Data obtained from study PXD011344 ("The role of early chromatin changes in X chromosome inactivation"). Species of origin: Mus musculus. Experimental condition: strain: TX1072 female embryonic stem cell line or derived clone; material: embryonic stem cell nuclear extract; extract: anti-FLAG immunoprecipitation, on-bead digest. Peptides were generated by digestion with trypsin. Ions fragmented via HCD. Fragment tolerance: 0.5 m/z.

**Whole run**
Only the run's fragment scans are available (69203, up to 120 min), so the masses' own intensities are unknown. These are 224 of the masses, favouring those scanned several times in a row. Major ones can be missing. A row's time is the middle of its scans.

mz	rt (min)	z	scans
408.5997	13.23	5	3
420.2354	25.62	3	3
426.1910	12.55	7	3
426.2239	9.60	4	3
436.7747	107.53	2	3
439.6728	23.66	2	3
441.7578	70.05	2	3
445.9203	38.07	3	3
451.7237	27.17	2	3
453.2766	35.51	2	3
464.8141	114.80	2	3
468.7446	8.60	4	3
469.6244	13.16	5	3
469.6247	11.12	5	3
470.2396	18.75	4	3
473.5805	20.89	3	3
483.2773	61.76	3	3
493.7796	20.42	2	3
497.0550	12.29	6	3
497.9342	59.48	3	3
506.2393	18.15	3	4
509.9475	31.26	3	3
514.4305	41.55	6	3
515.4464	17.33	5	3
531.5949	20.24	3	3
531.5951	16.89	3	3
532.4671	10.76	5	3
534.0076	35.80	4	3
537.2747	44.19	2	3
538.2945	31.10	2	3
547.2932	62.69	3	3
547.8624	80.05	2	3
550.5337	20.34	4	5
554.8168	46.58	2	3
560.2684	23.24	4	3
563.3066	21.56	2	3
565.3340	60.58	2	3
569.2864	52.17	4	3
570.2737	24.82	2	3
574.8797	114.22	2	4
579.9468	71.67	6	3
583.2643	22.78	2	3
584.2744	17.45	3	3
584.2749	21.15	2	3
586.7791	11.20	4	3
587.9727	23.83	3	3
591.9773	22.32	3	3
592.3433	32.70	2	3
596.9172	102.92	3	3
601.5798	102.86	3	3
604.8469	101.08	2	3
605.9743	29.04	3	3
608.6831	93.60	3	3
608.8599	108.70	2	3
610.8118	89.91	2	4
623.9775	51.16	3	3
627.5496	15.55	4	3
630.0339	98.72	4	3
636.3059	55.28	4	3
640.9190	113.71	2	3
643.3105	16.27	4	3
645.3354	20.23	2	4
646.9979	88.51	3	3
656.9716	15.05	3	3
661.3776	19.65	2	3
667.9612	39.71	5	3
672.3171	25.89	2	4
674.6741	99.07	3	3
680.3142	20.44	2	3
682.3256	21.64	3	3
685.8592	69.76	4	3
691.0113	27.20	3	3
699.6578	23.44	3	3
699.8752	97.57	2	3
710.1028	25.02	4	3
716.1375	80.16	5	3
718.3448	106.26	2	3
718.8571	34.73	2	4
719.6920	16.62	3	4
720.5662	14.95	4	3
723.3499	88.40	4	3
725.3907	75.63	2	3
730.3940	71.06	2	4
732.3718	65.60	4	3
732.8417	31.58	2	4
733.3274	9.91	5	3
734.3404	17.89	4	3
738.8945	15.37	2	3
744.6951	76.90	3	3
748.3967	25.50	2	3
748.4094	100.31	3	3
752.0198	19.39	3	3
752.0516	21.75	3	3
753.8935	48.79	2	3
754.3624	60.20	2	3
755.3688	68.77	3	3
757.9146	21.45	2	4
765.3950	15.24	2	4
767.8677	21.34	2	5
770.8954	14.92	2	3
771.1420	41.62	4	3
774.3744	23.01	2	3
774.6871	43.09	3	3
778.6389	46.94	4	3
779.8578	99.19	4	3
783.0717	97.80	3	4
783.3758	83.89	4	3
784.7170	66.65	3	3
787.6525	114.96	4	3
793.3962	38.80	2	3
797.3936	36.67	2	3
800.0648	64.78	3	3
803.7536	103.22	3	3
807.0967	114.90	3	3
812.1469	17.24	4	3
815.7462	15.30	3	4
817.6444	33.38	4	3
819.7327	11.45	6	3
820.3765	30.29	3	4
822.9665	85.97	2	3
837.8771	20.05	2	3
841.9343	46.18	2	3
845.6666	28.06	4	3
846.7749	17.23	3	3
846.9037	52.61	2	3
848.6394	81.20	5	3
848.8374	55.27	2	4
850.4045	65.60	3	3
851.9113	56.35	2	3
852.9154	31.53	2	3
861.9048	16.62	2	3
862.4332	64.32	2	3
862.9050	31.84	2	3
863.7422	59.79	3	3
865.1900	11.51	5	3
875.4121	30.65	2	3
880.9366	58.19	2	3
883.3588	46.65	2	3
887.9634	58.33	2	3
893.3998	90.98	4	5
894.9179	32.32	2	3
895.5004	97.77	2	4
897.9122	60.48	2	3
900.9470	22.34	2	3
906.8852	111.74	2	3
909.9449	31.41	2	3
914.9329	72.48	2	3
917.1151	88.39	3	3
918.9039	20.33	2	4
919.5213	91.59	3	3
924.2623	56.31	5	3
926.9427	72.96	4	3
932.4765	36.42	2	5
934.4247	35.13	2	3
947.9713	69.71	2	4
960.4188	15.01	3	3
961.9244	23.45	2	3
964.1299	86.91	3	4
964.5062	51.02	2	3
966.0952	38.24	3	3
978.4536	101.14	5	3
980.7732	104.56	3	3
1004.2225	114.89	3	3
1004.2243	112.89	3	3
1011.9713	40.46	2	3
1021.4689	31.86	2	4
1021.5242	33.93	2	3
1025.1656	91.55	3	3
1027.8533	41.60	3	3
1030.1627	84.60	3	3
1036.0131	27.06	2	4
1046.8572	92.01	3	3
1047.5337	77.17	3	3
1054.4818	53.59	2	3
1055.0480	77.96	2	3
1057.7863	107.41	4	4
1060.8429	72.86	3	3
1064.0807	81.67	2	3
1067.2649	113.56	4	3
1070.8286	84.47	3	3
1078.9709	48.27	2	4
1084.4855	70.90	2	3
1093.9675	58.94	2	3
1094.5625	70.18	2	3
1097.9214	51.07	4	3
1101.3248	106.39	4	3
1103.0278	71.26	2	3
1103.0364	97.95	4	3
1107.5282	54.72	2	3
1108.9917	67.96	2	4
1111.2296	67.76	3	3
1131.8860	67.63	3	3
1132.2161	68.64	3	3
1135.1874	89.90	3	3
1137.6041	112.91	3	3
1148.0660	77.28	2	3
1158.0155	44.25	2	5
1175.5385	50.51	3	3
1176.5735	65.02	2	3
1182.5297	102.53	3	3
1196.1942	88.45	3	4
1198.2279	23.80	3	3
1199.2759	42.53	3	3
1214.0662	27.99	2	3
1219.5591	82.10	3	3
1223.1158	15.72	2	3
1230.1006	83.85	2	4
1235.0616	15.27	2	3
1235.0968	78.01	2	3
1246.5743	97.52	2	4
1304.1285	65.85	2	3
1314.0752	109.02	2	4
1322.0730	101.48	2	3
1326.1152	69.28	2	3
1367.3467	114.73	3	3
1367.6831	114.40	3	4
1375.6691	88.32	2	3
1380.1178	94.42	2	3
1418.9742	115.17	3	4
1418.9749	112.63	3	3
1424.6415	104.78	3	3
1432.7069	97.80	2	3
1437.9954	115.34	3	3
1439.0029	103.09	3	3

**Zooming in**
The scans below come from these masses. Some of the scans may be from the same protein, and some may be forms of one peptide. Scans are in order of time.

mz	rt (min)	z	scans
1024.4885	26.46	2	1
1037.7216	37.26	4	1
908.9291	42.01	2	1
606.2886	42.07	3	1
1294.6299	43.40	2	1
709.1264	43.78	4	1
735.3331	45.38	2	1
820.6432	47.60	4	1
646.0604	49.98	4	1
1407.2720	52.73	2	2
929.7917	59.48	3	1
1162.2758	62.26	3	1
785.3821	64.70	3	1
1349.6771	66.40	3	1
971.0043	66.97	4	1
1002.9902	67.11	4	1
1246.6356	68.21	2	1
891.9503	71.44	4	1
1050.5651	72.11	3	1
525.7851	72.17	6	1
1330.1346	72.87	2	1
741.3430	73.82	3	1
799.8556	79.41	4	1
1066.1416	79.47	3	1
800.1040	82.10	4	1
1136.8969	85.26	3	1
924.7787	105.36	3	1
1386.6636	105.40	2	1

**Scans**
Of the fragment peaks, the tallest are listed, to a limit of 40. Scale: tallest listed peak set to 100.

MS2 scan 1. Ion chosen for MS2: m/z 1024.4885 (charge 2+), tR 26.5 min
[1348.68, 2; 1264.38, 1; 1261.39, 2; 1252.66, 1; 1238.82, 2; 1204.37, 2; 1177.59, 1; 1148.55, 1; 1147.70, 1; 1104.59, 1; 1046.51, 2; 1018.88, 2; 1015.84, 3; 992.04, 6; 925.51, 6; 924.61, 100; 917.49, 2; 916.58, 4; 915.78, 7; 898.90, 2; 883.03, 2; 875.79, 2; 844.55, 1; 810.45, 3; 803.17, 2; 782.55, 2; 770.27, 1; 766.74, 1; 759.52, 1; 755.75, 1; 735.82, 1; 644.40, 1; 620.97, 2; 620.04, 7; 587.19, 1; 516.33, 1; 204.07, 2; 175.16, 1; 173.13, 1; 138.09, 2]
Peptide call: VTPPCTTSNTTTEAQGINGR - confident, 99%
Source protein: Uncharacterized protein (Fgd4, Q8BMP1)
Matched peaks: 924.61 (y_18²⁺) | 1046.51 (y_10) | 1261.39 (y_12) | 1204.37 (b_12) | 875.79 (y_17²⁺)

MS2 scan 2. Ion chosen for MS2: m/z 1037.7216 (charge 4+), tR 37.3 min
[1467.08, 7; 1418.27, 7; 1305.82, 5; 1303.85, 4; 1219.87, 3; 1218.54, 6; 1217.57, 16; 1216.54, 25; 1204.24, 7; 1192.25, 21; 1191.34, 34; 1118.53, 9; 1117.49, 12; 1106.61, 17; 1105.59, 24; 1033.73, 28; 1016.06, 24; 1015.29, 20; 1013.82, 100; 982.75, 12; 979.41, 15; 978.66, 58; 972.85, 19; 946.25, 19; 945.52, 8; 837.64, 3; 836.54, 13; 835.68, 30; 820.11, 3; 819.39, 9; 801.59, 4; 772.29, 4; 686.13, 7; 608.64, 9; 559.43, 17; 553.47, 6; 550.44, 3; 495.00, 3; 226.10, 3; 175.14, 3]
Peptide call: TDRAGAEASEEVPQTS[+79.9663]LSSARPGTPSDHQPQEATQFER - unlikely, 20% or TDRAGAEASEEVPQTSLSSARPGT[+79.9663]PSDHQPQEATQFER - unlikely, 20% or TDRAGAEASEEVPQTSLSS[+79.9663]ARPGTPSDHQPQEATQFER - unlikely, 15% or TDRAGAEASEEVPQTSLS[+79.9663]SARPGTPSDHQPQEATQFER - unlikely, 15%
Source protein: GRB10-interacting GYF protein 2 (Gigyf2, Q6Y7W8), if the peptide is right
Matched peaks for the leading candidate: 1191.34 (b_24-H3PO4²⁺) | 835.68 (y_14²⁺) | 1216.54 (b_12) | 1105.59 (y_9) | 1015.29 (b_29³⁺) | 972.85 (b_28³⁺ or y_26-NH3³⁺) | 559.43 (b_11²⁺) | 1106.61 (y_9 M+1) | 1217.57 (b_12 M+1) | 1117.49 (b_11) | 982.75 (b_29-H3PO4³⁺) | 1118.53 (b_11 M+1) | 945.52 (y_26-H3PO4³⁺) | 686.13 (y_11²⁺) | 553.47 (y_9²⁺) | 1303.85 (y_23²⁺) | 772.29 (b_8) | 226.10 (y_3²⁺) | 175.14 (y_1) | 495.00 (b_10²⁺)

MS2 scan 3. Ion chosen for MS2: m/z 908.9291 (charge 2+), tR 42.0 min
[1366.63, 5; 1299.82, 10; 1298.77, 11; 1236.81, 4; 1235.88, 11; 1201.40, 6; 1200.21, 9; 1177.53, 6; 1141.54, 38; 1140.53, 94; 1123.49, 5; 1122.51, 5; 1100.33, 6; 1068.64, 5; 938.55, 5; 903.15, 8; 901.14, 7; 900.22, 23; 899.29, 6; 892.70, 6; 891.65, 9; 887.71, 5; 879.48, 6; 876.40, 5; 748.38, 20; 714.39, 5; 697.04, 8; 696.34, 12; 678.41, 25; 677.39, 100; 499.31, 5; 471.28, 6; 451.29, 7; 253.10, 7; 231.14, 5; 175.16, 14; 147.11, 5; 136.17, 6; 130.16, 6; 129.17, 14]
Peptide call: YFDRINESDPEYLR - confident, 99%
Source protein: Gamma-adducin (Add3, Q9QYB5)
Matched peaks: 677.39 (y_5) | 1140.53 (b_9) | 1141.54 (b_9 M+1) | 900.22 (prec-H2O²⁺) | 175.16 (y_1) | 696.34 (y_11²⁺) | 451.29 (y_3) | 879.48 (y_7) | 1123.49 (b_9-NH3) | 938.55 (b_7) | 1366.63 (b_11)

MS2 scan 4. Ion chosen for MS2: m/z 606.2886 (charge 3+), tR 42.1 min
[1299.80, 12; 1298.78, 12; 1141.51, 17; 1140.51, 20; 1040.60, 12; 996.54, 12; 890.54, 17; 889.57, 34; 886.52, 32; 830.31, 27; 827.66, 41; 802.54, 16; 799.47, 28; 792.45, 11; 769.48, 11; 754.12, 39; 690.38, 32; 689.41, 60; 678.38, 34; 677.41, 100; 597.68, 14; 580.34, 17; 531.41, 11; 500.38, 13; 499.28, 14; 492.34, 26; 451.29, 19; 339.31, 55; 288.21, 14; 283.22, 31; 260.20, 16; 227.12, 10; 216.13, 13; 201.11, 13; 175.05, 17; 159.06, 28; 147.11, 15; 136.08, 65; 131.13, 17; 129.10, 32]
The same neutral mass as scan 3, in a different charge state and at about the same time. Recurring here: that scan's b_9, y_1, y_3 and y_5.
Peptide call: YFDRINESDPEYLR - confident, 99%
Source protein: Gamma-adducin (Add3, Q9QYB5)
Matched peaks: 677.41 (y_5) | 136.08 (imm Y) | 339.31 (y_5²⁺) | 827.66 (y_13²⁺) | 754.12 (y_12²⁺) | 678.38 (y_5 M+1) | 283.22 (a_2) | 1140.51 (b_9) | 451.29 (y_3) | 580.34 (y_4) | 175.05 (y_1) | 1141.51 (b_9 M+1) | 288.21 (y_2) | 792.45 (y_6)

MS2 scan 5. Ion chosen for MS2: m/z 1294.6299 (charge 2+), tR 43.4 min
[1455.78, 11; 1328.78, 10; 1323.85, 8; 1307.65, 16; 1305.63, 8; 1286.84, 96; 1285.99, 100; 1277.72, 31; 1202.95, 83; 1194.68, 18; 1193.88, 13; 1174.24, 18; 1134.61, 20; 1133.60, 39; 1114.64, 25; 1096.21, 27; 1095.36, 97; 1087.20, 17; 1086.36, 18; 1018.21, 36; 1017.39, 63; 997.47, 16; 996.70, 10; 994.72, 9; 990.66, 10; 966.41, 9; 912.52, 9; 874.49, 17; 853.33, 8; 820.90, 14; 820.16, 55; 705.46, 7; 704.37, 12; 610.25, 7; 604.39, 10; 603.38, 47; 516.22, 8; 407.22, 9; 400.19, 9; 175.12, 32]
Peptide call: SPGGTPLNNKENMDTGTGLTPVMTR - confident, 99%
Source protein: Proline-rich protein 11 (Prr11, Q8BHE0)
Matched peaks: 1285.99 (prec-H2O²⁺) | 1095.36 (y_20²⁺ or b_11) | 1202.95 (y_23²⁺) | 603.38 (y_5) | 1133.60 (y_11) | 175.12 (y_1) | 1134.61 (y_11 M+1) | 1174.24 (y_22²⁺) | 874.49 (y_8) | 704.37 (y_6) | 1455.78 (b_14) | 604.39 (y_5 M+1) | 966.41 (b_10) | 400.19 (b_5) | 407.22 (y_3) | 610.25 (b_7)

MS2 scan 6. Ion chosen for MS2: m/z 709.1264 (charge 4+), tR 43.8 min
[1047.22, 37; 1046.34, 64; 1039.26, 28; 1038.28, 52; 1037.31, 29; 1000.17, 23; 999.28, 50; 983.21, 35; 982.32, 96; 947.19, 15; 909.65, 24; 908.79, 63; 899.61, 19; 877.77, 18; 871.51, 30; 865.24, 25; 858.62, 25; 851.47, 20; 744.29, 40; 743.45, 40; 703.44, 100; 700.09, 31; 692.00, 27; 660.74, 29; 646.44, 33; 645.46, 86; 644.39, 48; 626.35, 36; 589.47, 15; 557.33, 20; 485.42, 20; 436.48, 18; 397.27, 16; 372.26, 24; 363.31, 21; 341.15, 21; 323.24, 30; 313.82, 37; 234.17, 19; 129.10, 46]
Peptide call: TRGGGQSVQFTDIETLKQELPTGSRK - probable, 90%
Source protein: Kinesin-like protein KIF23 (Kif23, E9Q5G3)
Matched peaks: 982.32 (y_17²⁺) | 645.46 (y_6) | 1046.34 (y_18²⁺) | 908.79 (y_16²⁺) | 644.39 (b_7) | 129.10 (y_1-H2O) | 743.45 (b_8) | 626.35 (b_7-H2O) | 646.44 (y_6 M+1) | 871.51 (b_9) | 1037.31 (y_18-H2O²⁺) | 372.26 (b_4 or b_8²⁺) | 557.33 (b_6) | 899.61 (y_16-H2O²⁺) | 436.48 (b_9²⁺)

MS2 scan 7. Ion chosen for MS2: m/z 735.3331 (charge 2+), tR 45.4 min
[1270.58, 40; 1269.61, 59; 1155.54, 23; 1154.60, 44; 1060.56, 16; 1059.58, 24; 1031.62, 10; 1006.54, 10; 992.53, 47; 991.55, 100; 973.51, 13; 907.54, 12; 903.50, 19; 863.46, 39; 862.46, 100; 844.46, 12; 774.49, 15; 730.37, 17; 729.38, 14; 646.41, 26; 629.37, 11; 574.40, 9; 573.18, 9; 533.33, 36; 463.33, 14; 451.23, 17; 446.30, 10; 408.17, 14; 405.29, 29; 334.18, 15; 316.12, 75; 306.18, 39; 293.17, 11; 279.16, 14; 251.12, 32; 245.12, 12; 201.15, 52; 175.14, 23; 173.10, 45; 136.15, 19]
Peptide call: AEDYEESLQVMR - confident, 99%
Source protein: Kinesin-like protein KIF23 (Kif23, E9Q5G3)
Matched peaks: 862.46 (y_7) | 991.55 (y_8) | 316.12 (b_3) | 1269.61 (y_10) | 201.15 (b_2) | 992.53 (y_8 M+1) | 173.10 (a_2) | 1154.60 (y_9) | 1270.58 (y_10 M+1) | 306.18 (y_2) | 863.46 (y_7 M+1) | 533.33 (y_4) | 405.29 (y_3) | 646.41 (y_5) | 175.14 (y_1) | 1155.54 (y_9 M+1) | 136.15 (imm Y) | 451.23 (a_4) | 973.51 (y_8-H2O) | 844.46 (y_7-H2O) | 629.37 (y_5-NH3)

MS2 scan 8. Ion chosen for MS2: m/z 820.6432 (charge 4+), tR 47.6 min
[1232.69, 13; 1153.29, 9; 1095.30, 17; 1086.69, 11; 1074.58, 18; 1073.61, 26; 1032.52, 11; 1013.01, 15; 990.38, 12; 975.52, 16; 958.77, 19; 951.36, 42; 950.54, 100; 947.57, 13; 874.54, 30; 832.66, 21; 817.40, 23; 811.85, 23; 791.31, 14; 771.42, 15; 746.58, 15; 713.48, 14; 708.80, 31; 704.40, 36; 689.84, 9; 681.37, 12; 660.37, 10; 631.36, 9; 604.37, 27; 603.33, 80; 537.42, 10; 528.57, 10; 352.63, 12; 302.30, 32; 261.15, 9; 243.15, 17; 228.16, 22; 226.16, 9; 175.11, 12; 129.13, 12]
Compared with scan 5, the neutral mass is about 691.30 Da heavier. Shared peaks include scan 5's y_1, y_5, y_6 and y_8.
Peptide call: VQVERS[+79.9663]PGGTPLNNKENMDTGTGLTPVMTR - probable, 85% or VQVERSPGGT[+79.9663]PLNNKENMDTGTGLTPVMTR - unlikely, 10%
Source protein: Proline-rich protein 11 (Prr11, Q8BHE0)
Matched peaks for the leading candidate: 603.33 (y_5) | 704.40 (y_6) | 302.30 (y_5²⁺) | 708.80 (b_13²⁺) | 874.54 (y_8) | 604.37 (y_5 M+1) | 817.40 (y_7) | 811.85 (y_15²⁺) | 228.16 (b_2) | 958.77 (b_27³⁺) | 1095.30 (y_20²⁺) | 975.52 (y_9) | 681.37 (b_6-H3PO4) | 990.38 (b_9 or y_18²⁺) | 175.11 (y_1) | 352.63 (y_6²⁺) | 1032.52 (y_10) | 660.37 (y_18³⁺) | 1153.29 (b_21²⁺)

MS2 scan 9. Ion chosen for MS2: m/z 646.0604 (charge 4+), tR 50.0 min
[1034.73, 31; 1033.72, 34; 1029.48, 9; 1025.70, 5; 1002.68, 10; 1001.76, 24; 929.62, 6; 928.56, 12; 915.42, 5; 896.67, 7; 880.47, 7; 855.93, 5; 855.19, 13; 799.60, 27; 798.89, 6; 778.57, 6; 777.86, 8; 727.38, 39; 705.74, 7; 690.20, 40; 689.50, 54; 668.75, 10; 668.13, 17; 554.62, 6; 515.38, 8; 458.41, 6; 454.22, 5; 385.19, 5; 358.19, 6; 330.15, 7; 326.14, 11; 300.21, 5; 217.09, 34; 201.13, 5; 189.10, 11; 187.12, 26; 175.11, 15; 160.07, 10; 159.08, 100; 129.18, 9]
Peptide call: unidentified

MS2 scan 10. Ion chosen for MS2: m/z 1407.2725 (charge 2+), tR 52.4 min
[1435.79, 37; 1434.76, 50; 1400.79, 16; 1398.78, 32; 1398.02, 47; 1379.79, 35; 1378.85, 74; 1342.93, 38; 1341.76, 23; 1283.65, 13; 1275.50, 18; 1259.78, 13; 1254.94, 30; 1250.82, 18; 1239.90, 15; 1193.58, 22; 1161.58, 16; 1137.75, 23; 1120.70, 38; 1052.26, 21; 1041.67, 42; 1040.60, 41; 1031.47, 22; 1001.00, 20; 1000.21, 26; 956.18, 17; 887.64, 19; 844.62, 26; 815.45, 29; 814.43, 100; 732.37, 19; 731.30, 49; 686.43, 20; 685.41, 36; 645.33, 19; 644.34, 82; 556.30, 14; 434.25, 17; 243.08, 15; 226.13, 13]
Peptide call: unassigned

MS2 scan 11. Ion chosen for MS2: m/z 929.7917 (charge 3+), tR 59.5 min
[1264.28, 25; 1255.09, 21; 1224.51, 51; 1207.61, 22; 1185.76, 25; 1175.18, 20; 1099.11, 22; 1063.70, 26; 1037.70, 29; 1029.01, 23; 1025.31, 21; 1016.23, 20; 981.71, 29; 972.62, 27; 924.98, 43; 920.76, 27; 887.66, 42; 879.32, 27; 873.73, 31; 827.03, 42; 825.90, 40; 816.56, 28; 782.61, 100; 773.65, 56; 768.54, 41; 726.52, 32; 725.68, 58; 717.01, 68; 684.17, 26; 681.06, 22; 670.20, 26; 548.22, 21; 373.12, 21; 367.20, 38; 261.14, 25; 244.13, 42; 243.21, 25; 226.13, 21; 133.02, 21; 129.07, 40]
Peptide call: KFQLAHPQSPTQSLPLSTSSFDEQN - probable, 90%
Source protein: Proline-rich protein 11 (Prr11, Q8BHE0)
Matched peaks: 782.61 (b_14²⁺) | 717.01 (b_13-H2O²⁺) | 725.68 (b_13²⁺ or b_6) | 773.65 (b_14-H2O²⁺) | 1224.51 (y_11) | 887.66 (b_16²⁺) | 981.71 (b_18²⁺) | 1037.70 (b_9) | 972.62 (b_18-H2O²⁺) | 684.17 (b_19³⁺) | 243.21 (y_2-H2O) | 1264.28 (b_23²⁺) | 261.14 (y_2) | 1207.61 (y_11-NH3 or a_11) | 1025.31 (b_19²⁺) | 133.02 (y_1) | 1255.09 (b_23-H2O²⁺) | 373.12 (y_3-NH3) | 1016.23 (b_19-H2O²⁺)

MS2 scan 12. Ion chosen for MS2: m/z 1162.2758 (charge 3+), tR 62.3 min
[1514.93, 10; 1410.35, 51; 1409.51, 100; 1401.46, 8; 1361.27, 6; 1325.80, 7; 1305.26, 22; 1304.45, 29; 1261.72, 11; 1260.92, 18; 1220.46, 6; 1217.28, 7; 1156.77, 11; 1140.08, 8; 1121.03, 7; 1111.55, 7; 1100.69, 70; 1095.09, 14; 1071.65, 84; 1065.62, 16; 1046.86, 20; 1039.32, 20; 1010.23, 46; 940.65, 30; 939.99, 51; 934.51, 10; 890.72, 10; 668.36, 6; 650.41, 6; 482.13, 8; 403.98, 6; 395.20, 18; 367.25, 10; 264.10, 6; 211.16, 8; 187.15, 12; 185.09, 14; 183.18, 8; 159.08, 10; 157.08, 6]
Peptide call: SVSPSPLPLSSNNIAQISNGQQLMSQPQLHRR - probable, 90%
Source protein: Kinesin-like protein KIF23 (Kif23, E9Q5G3)
Matched peaks: 1409.51 (y_25²⁺) | 1071.65 (y_29³⁺) | 1100.69 (y_30³⁺) | 939.99 (y_25³⁺) | 1010.23 (y_27³⁺) | 1304.45 (y_23²⁺) | 1039.32 (y_28³⁺) | 1046.86 (y_18²⁺ or b_21²⁺) | 1260.92 (y_22²⁺) | 1065.62 (y_29-H2O³⁺ or y_29-NH3³⁺) | 187.15 (b_2) | 890.72 (y_15²⁺) | 159.08 (a_2) | 934.51 (y_7) | 1217.28 (y_21²⁺) | 157.08 (y_1-H2O) | 668.36 (b_7) | 403.98 (y_6²⁺) | 650.41 (b_7-H2O)

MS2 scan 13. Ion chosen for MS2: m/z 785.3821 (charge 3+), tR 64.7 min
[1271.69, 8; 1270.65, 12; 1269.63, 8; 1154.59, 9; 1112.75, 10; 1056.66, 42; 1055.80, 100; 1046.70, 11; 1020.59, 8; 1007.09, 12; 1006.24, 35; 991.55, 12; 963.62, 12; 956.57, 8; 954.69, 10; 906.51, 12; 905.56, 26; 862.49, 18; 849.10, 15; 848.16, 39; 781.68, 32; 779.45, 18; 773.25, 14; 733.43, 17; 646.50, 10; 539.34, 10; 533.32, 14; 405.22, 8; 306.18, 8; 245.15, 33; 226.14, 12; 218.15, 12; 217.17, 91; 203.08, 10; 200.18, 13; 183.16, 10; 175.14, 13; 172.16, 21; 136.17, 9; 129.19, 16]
Relative to scan 7, the neutral mass is about 884.47 Da heavier. The peaks in common include scan 7's y_2, y_3, y_4, y_5, y_7, y_8, y_9 and y_10.
Peptide call: MIVCVNPKAEDYEESLQVMR - probable, 90%
Source protein: Kinesin-like protein KIF23 (Kif23, E9Q5G3)
Matched peaks: 1055.80 (y_18²⁺) | 217.17 (a_2) | 848.16 (y_14²⁺) | 1006.24 (y_17²⁺) | 245.15 (b_2) | 779.45 (prec-H2O³⁺) | 862.49 (y_7) | 733.43 (y_6) | 533.32 (y_4) | 175.14 (y_1) | 991.55 (y_8) | 1046.70 (y_18-H2O²⁺) | 954.69 (y_16²⁺) | 203.08 (y_3²⁺) | 646.50 (y_5) | 136.17 (imm Y) | 1154.59 (y_9) | 405.22 (y_3) | 956.57 (b_9) | 1269.63 (y_10) | 306.18 (y_2)

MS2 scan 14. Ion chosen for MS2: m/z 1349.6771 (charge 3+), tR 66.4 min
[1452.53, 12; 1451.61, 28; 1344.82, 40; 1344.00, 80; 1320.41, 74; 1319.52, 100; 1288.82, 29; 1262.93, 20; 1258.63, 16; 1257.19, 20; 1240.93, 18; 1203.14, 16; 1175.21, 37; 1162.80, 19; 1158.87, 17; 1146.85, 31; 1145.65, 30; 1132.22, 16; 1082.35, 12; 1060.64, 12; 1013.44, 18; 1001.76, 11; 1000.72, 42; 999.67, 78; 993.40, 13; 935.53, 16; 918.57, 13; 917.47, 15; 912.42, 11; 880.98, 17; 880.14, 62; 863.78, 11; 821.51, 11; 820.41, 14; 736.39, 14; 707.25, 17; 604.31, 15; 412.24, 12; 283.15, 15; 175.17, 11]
Peptide call: FYTNPIAKPIPQTPESVGNKN[+0.9840]NSSSNVEDTIVALNMR - unlikely, 20% or FYTNPIAKPIPQTPESVGN[+0.9840]KNNSSSNVEDTIVALNMR - unlikely, 20% or FYTNPIAKPIPQTPESVGNKNN[+0.9840]SSSNVEDTIVALNMR - unlikely, 15% or FYTNPIAKPIPQTPESVGNKNNSSSN[+0.9840]VEDTIVALNMR - unlikely, 10%
Source protein: Nuclear pore complex protein Nup98-Nup96 (Nup98, Q6PFD9), if the peptide is right
Matched peaks for the leading candidate: 1344.00 (prec-H2O³⁺) | 1145.65 (b_10) | 1288.82 (y_24²⁺) | 1451.61 (y_27²⁺) | 1132.22 (y_21²⁺) | 935.53 (b_8) | 917.47 (y_8) | 604.31 (y_5) | 283.15 (a_2) | 736.39 (b_6) | 412.24 (b_3) | 1082.35 (y_20²⁺) | 175.17 (y_1)

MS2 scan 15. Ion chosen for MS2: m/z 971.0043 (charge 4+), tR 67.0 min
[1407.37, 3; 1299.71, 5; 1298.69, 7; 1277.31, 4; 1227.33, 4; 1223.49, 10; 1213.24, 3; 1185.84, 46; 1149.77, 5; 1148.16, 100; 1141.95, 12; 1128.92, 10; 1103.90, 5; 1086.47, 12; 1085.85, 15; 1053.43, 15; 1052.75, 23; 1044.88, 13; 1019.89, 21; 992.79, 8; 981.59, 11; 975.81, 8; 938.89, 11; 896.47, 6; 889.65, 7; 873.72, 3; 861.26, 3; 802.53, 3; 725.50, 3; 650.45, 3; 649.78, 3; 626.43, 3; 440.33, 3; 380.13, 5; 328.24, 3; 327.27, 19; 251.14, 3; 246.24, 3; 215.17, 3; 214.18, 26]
Peptide call: VNIIGEVVDQGSTDLKIDHTGFSPHAAIYSTRPDVK selected as M+1 - probable, 90%
Source protein: Gamma-adducin (Add3, Q9QYB5)
Matched peaks: 214.18 (b_2) | 1052.75 (y_29³⁺) | 1019.89 (y_28³⁺) | 327.27 (b_3) | 1085.85 (y_30³⁺) | 1141.95 (b_32³⁺ or y_32-H2O³⁺) | 938.89 (y_26³⁺) | 981.59 (y_27³⁺) | 1128.92 (y_31³⁺) | 992.79 (y_18²⁺) | 1149.77 (y_10) | 1227.33 (y_22²⁺) | 626.43 (b_6) | 246.24 (y_2) | 725.50 (b_7) | 802.53 (y_7) | 873.72 (y_16²⁺) | 1407.37 (y_26²⁺)

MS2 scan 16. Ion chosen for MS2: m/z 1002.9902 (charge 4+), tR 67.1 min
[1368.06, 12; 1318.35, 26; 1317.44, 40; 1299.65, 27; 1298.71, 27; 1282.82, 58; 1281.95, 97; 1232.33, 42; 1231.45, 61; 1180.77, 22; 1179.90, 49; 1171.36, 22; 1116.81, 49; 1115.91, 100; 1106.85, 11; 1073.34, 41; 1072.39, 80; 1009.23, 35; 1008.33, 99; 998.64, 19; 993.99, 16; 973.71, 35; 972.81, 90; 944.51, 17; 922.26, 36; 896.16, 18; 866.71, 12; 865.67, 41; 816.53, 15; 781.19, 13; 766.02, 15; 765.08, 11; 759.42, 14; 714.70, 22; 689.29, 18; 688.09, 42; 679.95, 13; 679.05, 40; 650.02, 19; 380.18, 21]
Peptide call: LPSSSTWGQQSNTATCQSQATLSLAEIQ[+0.9840]KLEEERER selected as M+1 - possible, 60% or LPSSSTWGQQSNTATCQSQ[+0.9840]ATLSLAEIQKLEEERER selected as M+1 - unlikely, 10% or LPSSSTWGQQSNTATCQSQATLSLAEIQKLEEERER selected as M+2 - unlikely, 5% or LPSSSTWGQQSNTATCQ[+0.9840]SQATLSLAEIQKLEEERER selected as M+1 - unlikely, 5%
Source protein: GRB10-interacting GYF protein 2 (Gigyf2, Q6Y7W8)
Matched peaks for the leading candidate: 1115.91 (y_19²⁺) | 1281.95 (y_22²⁺) | 1072.39 (b_10 or y_18²⁺) | 1231.45 (y_21²⁺) | 1179.90 (y_31³⁺ or y_20²⁺) | 1317.44 (y_23²⁺) | 1171.36 (y_20-H2O²⁺) | 380.18 (b_7²⁺) | 944.51 (b_9) | 816.53 (b_8) | 766.02 (y_12²⁺) | 759.42 (b_7) | 1368.06 (y_24²⁺)

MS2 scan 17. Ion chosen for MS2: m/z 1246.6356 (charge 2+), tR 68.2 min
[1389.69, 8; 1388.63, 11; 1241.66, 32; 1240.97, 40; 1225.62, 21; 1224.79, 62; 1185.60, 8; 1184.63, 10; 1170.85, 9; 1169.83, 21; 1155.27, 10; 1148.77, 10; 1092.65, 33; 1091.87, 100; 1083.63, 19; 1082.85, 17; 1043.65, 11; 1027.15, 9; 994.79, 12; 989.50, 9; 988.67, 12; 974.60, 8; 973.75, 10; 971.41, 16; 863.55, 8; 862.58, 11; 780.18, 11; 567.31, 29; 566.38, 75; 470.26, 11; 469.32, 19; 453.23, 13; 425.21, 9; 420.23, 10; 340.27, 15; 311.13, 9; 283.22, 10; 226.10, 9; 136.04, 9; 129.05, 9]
Peptide call: YFPAGNIVNQGFFEENVPPPKK - probable, 90%
Source protein: Golgi-associated plant pathogenesis-related protein 1 (Glipr2, Q9CYL5)
Matched peaks: 1091.87 (y_20²⁺) | 566.38 (y_5) | 567.31 (y_5 M+1) | 469.32 (y_4) | 862.58 (b_8) | 1388.63 (y_12) | 283.22 (a_2) | 1184.63 (y_10) | 129.05 (y_1-H2O) | 311.13 (b_2) | 1185.60 (y_10 M+1) | 1389.69 (y_12 M+1)

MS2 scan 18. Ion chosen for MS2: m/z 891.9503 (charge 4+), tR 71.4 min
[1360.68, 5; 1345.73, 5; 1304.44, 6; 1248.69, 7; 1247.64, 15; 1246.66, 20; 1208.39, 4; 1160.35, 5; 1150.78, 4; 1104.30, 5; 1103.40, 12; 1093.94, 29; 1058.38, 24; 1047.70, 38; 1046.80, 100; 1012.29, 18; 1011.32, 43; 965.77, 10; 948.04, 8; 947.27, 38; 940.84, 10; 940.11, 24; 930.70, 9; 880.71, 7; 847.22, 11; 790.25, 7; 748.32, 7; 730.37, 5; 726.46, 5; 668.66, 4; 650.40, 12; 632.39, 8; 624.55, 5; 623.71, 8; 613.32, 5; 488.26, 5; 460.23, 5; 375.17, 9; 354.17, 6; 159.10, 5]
Compared with scan 12, the neutral mass is about 79.97 Da heavier. The peaks in common include scan 12's y_23²⁺ and y_25³⁺. Shifted by that mass: that scan's b_7 to 748.32.
Peptide call: SVS[+79.9663]PSPLPLSSNNIAQISNGQQLMSQPQLHRR - possible, 50% or S[+79.9663]VSPSPLPLSSNNIAQISNGQQLMSQPQLHRR - unlikely, 20% or SVSPS[+79.9663]PLPLSSNNIAQISNGQQLMSQPQLHRR - unlikely, 15%
Source protein: Kinesin-like protein KIF23 (Kif23, E9Q5G3)
Matched peaks for the leading candidate: 1046.80 (y_18²⁺) | 1011.32 (y_17²⁺) | 947.27 (y_16²⁺) | 1093.94 (y_19-H2O²⁺) | 940.11 (y_25³⁺) | 1246.66 (b_12) | 1247.64 (b_12 M+1) | 1103.40 (y_19²⁺) | 650.40 (b_7-H3PO4) | 847.22 (y_14²⁺) | 375.17 (b_7²⁺) | 748.32 (b_7) | 790.25 (y_13²⁺) | 1304.44 (y_23²⁺) | 354.17 (b_3) | 159.10 (a_2) | 730.37 (b_7-H2O) | 1160.35 (y_20²⁺) | 1150.78 (b_22²⁺)

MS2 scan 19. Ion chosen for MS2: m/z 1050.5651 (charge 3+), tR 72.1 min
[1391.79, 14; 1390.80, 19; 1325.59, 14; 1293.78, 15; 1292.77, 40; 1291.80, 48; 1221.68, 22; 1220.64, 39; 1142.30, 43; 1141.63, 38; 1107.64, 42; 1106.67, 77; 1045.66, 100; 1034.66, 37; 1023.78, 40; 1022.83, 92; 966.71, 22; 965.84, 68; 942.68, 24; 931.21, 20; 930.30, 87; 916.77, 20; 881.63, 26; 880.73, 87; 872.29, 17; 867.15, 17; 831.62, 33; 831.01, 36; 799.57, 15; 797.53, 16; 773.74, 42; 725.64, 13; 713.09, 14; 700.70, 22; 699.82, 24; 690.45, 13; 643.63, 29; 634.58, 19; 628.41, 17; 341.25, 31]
Peptide call: RVFGTHTTQKELFDVVANPLVDDLIHGK - probable, 90%
Source protein: Kinesin-like protein KIF23 (Kif23, E9Q5G3)
Matched peaks: 1022.83 (b_18²⁺) | 880.73 (b_15²⁺) | 930.30 (b_16²⁺) | 1106.67 (y_10) | 965.84 (b_17²⁺ or y_26³⁺) | 1291.80 (y_12) | 1107.64 (y_10 M+1) | 773.74 (b_13²⁺) | 1292.77 (y_12 M+1) | 1220.64 (y_11) | 831.01 (b_14²⁺) | 341.25 (y_3) | 643.63 (b_11²⁺) | 699.82 (b_12²⁺) | 1221.68 (y_11 M+1) | 916.77 (y_25³⁺) | 1390.80 (y_13) | 797.53 (y_7) | 799.57 (b_7) | 1391.79 (y_13 M+1)

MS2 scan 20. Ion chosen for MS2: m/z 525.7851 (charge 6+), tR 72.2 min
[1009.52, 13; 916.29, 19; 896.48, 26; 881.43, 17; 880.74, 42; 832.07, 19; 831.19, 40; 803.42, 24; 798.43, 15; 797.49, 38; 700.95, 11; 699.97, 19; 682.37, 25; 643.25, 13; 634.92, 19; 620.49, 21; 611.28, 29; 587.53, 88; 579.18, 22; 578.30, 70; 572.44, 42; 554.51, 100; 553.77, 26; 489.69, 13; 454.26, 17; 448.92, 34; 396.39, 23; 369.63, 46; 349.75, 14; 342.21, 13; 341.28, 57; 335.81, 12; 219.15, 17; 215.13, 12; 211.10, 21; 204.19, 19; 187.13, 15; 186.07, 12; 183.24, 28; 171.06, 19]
Same neutral mass as scan 19, at another charge and at about the same time. The peaks in common include scan 19's b_12²⁺, b_14²⁺, b_15²⁺, y_3 and y_7.
Peptide call: RVFGTHTTQKELFDVVANPLVDDLIHGK - confident, 99%
Source protein: Kinesin-like protein KIF23 (Kif23, E9Q5G3)
Matched peaks: 554.51 (b_14³⁺) | 587.53 (b_15³⁺) | 341.28 (y_3) | 880.74 (b_15²⁺) | 831.19 (b_14²⁺) | 797.49 (y_7) | 448.92 (y_8²⁺) | 896.48 (y_8) | 682.37 (y_6) | 803.42 (y_15²⁺) | 620.49 (b_16³⁺) | 699.97 (b_12²⁺) | 171.06 (y_3²⁺) | 204.19 (y_2) | 454.26 (y_4) | 798.43 (y_7 M+1) | 187.13 (y_2-NH3) | 349.75 (b_6²⁺) | 1009.52 (y_9) | 186.07 (y_2-H2O)

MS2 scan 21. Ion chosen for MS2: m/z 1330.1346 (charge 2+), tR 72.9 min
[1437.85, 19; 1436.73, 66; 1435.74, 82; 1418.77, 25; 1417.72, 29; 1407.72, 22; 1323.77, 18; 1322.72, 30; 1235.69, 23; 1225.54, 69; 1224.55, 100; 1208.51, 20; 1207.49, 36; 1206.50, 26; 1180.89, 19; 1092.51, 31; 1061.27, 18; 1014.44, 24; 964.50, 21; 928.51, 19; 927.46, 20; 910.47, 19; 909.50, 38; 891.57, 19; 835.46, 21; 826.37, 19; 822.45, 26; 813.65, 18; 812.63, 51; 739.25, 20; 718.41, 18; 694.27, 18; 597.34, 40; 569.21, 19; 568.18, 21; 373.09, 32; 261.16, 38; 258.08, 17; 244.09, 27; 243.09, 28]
Compared with scan 11, this peptide measures about 128.10 Da lighter. Recurring here: scan 11's y_2 and y_11. Moved by the same mass, divided by the ion's charge: that scan's b_9 to 909.50 (b_8 here), b_14²⁺ to 718.41 (b_13²⁺ here).
Peptide call: FQLAHPQSPTQSLPLSTSSFDEQN - confident, 99%
Source protein: Proline-rich protein 11 (Prr11, Q8BHE0)
Matched peaks: 1224.55 (y_11) | 1435.74 (b_13) | 1225.54 (y_11 M+1) | 1436.73 (b_13 M+1) | 597.34 (b_5) | 261.16 (y_2) | 909.50 (b_8) | 1322.72 (b_12) | 1417.72 (b_13-H2O) | 243.09 (y_2-H2O) | 1206.50 (y_11-H2O) | 822.45 (b_7) | 1014.44 (y_9) | 1235.69 (b_11) | 1407.72 (y_13-NH3 or a_13) | 927.46 (y_8) | 739.25 (y_6) | 826.37 (y_7) | 910.47 (b_8 M+1) | 891.57 (b_8-H2O) | 694.27 (b_6) | 718.41 (b_13²⁺) | 1323.77 (b_12 M+1) | 258.08 (b_2-H2O)

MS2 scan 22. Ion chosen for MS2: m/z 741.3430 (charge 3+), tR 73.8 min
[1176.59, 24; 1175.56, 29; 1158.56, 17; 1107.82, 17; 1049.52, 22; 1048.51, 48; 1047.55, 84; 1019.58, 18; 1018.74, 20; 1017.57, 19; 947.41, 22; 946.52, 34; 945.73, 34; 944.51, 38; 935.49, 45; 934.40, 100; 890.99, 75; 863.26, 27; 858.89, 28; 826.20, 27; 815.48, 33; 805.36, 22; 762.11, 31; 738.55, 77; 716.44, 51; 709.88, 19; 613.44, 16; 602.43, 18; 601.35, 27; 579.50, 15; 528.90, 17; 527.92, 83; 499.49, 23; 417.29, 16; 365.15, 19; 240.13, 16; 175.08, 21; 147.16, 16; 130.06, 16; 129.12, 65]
Peptide call: SNDRNSMEIQCEVDALLER - confident, 99%
Source protein: Kinesin-like protein KIF23 (Kif23, E9Q5G3)
Matched peaks: 934.40 (b_8) | 1047.55 (y_9) | 716.44 (y_6) | 1048.51 (y_9 M+1) | 935.49 (b_8 M+1) | 944.51 (y_8) | 815.48 (y_7) | 1175.56 (y_10 or b_10) | 601.35 (y_5) | 805.36 (b_7) | 175.08 (y_1) | 1158.56 (y_10-NH3 or b_10-NH3) | 417.29 (y_3) | 579.50 (b_10-H2O²⁺ or y_10-H2O²⁺)

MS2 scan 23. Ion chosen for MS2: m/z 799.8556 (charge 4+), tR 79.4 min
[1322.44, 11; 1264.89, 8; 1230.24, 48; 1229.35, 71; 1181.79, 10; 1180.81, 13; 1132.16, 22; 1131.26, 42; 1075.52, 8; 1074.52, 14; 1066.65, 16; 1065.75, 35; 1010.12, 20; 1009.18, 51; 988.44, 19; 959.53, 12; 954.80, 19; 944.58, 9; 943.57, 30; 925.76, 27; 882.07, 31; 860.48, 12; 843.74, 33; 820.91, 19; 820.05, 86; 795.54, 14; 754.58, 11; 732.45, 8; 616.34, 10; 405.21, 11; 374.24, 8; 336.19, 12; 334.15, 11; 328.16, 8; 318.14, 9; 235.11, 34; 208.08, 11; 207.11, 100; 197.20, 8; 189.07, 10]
Peptide call: SFTSMDAPVMIMNGKDEMHDVEDELAQR - confident, 99%
Source protein: Gamma-adducin (Add3, Q9QYB5)
Matched peaks: 207.11 (a_2) | 820.05 (y_21³⁺) | 1229.35 (y_21²⁺) | 1009.18 (y_17²⁺) | 1131.26 (y_19²⁺) | 1065.75 (y_18²⁺) | 235.11 (b_2) | 843.74 (y_22³⁺) | 882.07 (y_23³⁺) | 943.57 (y_16²⁺) | 925.76 (y_24³⁺) | 954.80 (y_25³⁺) | 988.44 (y_26³⁺) | 795.54 (prec-H2O⁴⁺) | 1074.52 (y_9) | 1180.81 (y_20²⁺) | 860.48 (y_7) | 959.53 (y_8) | 336.19 (b_3) | 754.58 (y_19³⁺) | 405.21 (b_4-H2O) | 1322.44 (y_23²⁺) | 616.34 (y_5) | 318.14 (b_3-H2O) | 1264.89 (y_22²⁺) | 374.24 (y_3) | 1075.52 (y_9 M+1)

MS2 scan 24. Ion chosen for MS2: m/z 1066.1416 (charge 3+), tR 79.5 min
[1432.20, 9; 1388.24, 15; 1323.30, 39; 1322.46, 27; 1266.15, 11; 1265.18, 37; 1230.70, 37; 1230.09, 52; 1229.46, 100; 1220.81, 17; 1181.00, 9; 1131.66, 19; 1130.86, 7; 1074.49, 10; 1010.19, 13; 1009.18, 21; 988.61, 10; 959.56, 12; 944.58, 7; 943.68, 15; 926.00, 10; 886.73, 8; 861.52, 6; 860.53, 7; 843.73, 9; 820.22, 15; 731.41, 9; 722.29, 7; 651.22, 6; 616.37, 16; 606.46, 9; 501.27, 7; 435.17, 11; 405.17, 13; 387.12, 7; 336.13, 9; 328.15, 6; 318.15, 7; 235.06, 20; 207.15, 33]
Same neutral mass as scan 23, in a different charge state and at about the same time. Shared peaks include scan 23's y_9, y_16²⁺, y_17²⁺, y_19²⁺, y_20²⁺, y_21²⁺, y_22³⁺ and y_23²⁺.
Peptide call: SFTSMDAPVMIMNGKDEMHDVEDELAQR - confident, 99%
Source protein: Gamma-adducin (Add3, Q9QYB5)
Matched peaks: 1229.46 (y_21²⁺) | 207.15 (a_2) | 1322.46 (y_23²⁺) | 1009.18 (y_17²⁺) | 235.06 (b_2) | 616.37 (y_5) | 943.68 (y_16²⁺) | 405.17 (b_4-H2O) | 959.56 (y_8) | 1074.49 (y_9) | 1181.00 (y_20²⁺) | 731.41 (y_6) | 606.46 (y_10²⁺) | 336.13 (b_3) | 843.73 (y_22³⁺) | 886.73 (y_15²⁺) | 1130.86 (y_19²⁺) | 318.15 (b_3-H2O) | 860.53 (y_7) | 722.29 (b_7-H2O) | 651.22 (b_6-H2O)

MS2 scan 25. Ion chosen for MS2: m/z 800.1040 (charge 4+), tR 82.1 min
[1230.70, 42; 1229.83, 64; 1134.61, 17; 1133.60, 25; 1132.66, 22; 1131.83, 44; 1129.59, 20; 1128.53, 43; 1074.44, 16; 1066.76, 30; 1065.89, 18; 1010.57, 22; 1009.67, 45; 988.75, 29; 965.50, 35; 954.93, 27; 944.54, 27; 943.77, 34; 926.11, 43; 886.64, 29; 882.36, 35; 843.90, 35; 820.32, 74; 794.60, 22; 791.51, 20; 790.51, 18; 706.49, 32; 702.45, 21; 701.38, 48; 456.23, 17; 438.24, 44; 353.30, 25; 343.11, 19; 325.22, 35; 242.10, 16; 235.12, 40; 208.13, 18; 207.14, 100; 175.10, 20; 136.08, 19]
Relative to scan 24, this peptide measures about 0.98 Da heavier. The peaks in common include scan 24's b_2, y_9, y_15²⁺, y_16²⁺, y_17²⁺, y_21²⁺ and y_22³⁺.
Peptide call: SFTSMDAPVMIMN[+0.9840]GKDEMHDVEDELAQR - probable, 85% or SFTSMDAPVMIMNGKDEMHDVEDELAQ[+0.9840]R - unlikely, 5%
Source protein: Gamma-adducin (Add3, Q9QYB5)
Matched peaks for the leading candidate: 207.14 (a_2) | 820.32 (y_21³⁺) | 1229.83 (y_21²⁺) | 1009.67 (y_17²⁺) | 1131.83 (y_19²⁺) | 926.11 (y_24³⁺) | 235.12 (b_2) | 843.90 (y_22³⁺) | 882.36 (y_23³⁺) | 943.77 (y_16²⁺) | 886.64 (y_15²⁺) | 988.75 (y_26³⁺) | 954.93 (y_25³⁺) | 175.10 (y_1) | 1065.89 (y_18²⁺) | 1074.44 (y_9)

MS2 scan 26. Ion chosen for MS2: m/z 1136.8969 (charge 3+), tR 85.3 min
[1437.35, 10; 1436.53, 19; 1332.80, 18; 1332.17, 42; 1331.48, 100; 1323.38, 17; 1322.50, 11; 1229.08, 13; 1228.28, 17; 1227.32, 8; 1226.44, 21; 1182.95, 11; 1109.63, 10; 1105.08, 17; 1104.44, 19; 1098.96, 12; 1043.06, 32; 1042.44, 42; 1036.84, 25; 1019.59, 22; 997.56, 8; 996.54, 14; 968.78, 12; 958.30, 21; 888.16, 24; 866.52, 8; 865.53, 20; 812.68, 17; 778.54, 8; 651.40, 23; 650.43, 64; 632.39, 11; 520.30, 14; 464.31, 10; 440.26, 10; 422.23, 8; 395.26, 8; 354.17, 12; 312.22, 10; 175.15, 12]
Peptide call: SVS[+79.9663]PSPLPLSSNNIAQISNGQQLMSQPQLHR - likely, 65% or SVSPS[+79.9663]PLPLSSNNIAQISNGQQLMSQPQLHR - unlikely, 10% or S[+79.9663]VSPSPLPLSSNNIAQISNGQQLMSQPQLHR - unlikely, 10%
Source protein: Kinesin-like protein KIF23 (Kif23, E9Q5G3)
Matched peaks for the leading candidate: 1331.48 (y_24²⁺ or b_26-H3PO4²⁺) | 650.43 (y_5) | 1042.44 (y_29-H3PO4³⁺) | 888.16 (b_18-H3PO4²⁺ or y_24³⁺) | 651.40 (y_5 M+1) | 1019.59 (y_28³⁺) | 1226.44 (y_22²⁺) | 865.53 (y_7) | 1104.44 (prec-H3PO4³⁺) | 1436.53 (y_26²⁺) | 812.68 (y_14²⁺) | 996.54 (y_8) | 520.30 (b_5-H2O) | 175.15 (y_1) | 354.17 (b_3) | 968.78 (y_17²⁺) | 632.39 (y_5-H2O) | 1182.95 (y_21²⁺) | 1109.63 (y_9) | 440.26 (b_5-H3PO4) | 312.22 (y_2) | 866.52 (y_7 M+1) | 778.54 (y_6) | 997.56 (y_8 M+1)

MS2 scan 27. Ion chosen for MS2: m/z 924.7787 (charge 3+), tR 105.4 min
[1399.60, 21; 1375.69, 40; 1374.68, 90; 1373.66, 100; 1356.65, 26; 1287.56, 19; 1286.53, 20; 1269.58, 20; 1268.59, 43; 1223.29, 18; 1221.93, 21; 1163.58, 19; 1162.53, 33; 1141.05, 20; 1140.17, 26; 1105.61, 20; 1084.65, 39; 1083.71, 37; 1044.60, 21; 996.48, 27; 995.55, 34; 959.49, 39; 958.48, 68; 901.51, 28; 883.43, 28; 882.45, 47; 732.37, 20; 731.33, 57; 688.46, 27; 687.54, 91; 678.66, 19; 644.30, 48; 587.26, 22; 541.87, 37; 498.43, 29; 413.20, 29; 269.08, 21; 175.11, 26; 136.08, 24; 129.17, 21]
Peptide call: SPLDPDSGLLSCTLPNGFGGLSGPEGER - probable, 90%
Source protein: Sentrin-specific protease 3 (Senp3, Q9EP97)
Matched peaks: 1373.66 (y_14) | 687.54 (y_14²⁺) | 1374.68 (y_14 M+1) | 958.48 (y_10) | 731.33 (y_7) | 644.30 (y_6) | 882.45 (b_9) | 1268.59 (b_13-H2O) | 1084.65 (b_23-H2O²⁺) | 959.49 (y_10 M+1) | 541.87 (b_11²⁺) | 995.55 (b_10) | 1162.53 (y_12) | 498.43 (b_10²⁺) | 413.20 (b_4) | 901.51 (y_9) | 996.48 (b_10 M+1) | 1356.65 (y_14-NH3) | 175.11 (y_1) | 587.26 (y_5) | 1399.60 (b_14) | 1286.53 (b_13) | 732.37 (y_7 M+1) | 1269.58 (b_13-H2O M+1) | 1105.61 (y_11) | 1163.58 (y_12 M+1) | 1287.56 (b_13 M+1)

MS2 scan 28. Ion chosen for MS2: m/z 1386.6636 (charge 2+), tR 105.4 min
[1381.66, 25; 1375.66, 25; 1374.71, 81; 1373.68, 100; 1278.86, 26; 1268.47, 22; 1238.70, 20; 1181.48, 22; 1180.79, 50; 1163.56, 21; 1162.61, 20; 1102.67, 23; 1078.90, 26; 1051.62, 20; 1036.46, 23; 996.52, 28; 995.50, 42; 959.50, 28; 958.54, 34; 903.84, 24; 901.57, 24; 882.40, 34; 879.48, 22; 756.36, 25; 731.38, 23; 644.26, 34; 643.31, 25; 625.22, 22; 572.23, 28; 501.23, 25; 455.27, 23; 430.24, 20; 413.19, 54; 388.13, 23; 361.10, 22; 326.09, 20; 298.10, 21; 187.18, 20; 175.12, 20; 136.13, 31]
The same neutral mass as scan 27, at another charge and at about the same time. Recurring here: that scan's b_10, y_1, y_6, y_7, y_9, y_10, y_12 and y_14.
Peptide call: SPLDPDSGLLSCTLPNGFGGLSGPEGER - probable, 90%
Source protein: Sentrin-specific protease 3 (Senp3, Q9EP97)
Matched peaks: 1373.68 (y_14) | 1374.71 (y_14 M+1) | 413.19 (b_4) | 1180.79 (y_24²⁺) | 995.50 (b_10) | 882.40 (b_9) | 644.26 (y_6) | 958.54 (y_10) | 996.52 (b_10 M+1) | 1381.66 (b_14-H2O) | 901.57 (y_9) | 731.38 (y_7) | 625.22 (b_6) | 1268.47 (b_13-H2O) | 361.10 (y_3) | 298.10 (b_3) | 175.12 (y_1) | 1162.61 (y_12)

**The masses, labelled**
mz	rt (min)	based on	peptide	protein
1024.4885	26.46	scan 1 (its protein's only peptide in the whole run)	VTPPCTTSNTTTEAQGINGR	Fgd4 (rests on one peptide)
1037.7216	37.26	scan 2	TDRAGAEASEEVPQTS[+79.9663]LSSARPGTPSDHQPQEATQFER (only a guess)	Gigyf2, if the peptide is right
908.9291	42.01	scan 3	YFDRINESDPEYLR	Add3
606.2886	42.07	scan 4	YFDRINESDPEYLR	Add3
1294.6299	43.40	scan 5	SPGGTPLNNKENMDTGTGLTPVMTR	Prr11
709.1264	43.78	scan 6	TRGGGQSVQFTDIETLKQELPTGSRK	Kif23
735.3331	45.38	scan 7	AEDYEESLQVMR	Kif23
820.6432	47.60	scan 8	VQVERS[+79.9663]PGGTPLNNKENMDTGTGLTPVMTR (site uncertain)	Prr11
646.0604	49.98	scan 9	unknown	-
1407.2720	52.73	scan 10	unknown	-
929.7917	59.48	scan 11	KFQLAHPQSPTQSLPLSTSSFDEQN	Prr11
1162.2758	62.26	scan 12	SVSPSPLPLSSNNIAQISNGQQLMSQPQLHRR	Kif23
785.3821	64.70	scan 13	MIVCVNPKAEDYEESLQVMR	Kif23
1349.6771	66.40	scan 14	FYTNPIAKPIPQTPESVGNKN[+0.9840]NSSSNVEDTIVALNMR (only a guess)	Nup98, if the peptide is right
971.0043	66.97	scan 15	VNIIGEVVDQGSTDLKIDHTGFSPHAAIYSTRPDVK selected as M+1	Add3
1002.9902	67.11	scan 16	LPSSSTWGQQSNTATCQSQATLSLAEIQ[+0.9840]KLEEERER selected as M+1 (uncertain)	Gigyf2
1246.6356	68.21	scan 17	YFPAGNIVNQGFFEENVPPPKK	Glipr2
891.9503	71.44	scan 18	SVS[+79.9663]PSPLPLSSNNIAQISNGQQLMSQPQLHRR (site uncertain)	Kif23
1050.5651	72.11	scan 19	RVFGTHTTQKELFDVVANPLVDDLIHGK	Kif23
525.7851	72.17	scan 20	RVFGTHTTQKELFDVVANPLVDDLIHGK	Kif23
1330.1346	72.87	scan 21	FQLAHPQSPTQSLPLSTSSFDEQN	Prr11
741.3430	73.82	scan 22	SNDRNSMEIQCEVDALLER	Kif23
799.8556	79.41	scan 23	SFTSMDAPVMIMNGKDEMHDVEDELAQR	Add3
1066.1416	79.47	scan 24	SFTSMDAPVMIMNGKDEMHDVEDELAQR	Add3
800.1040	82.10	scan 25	SFTSMDAPVMIMN[+0.9840]GKDEMHDVEDELAQR (site uncertain)	Add3
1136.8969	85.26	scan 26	SVS[+79.9663]PSPLPLSSNNIAQISNGQQLMSQPQLHR (site uncertain)	Kif23
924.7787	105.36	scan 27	SPLDPDSGLLSCTLPNGFGGLSGPEGER	Senp3
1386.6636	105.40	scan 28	SPLDPDSGLLSCTLPNGFGGLSGPEGER	Senp3

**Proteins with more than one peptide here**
- Scans 3, 4, 15, 23, 24 and 25: 3 peptides of Gamma-adducin (Add3, Q9QYB5). These scans cover residues 24-37, 192-227 and 618-645 of its 706 residues.
- Scans 5, 8, 11 and 21: 4 peptides of Proline-rich protein 11 (Prr11, Q8BHE0). These scans cover residues 310-339 and 344-368 of its 368 residues.
- Scans 6, 7, 12, 13, 18, 19, 20, 22 and 26: 7 peptides of Kinesin-like protein KIF23 (Kif23, E9Q5G3). These scans cover residues 77-104, 155-173, 409-428, 683-714 and 876-901 of its 953 residues.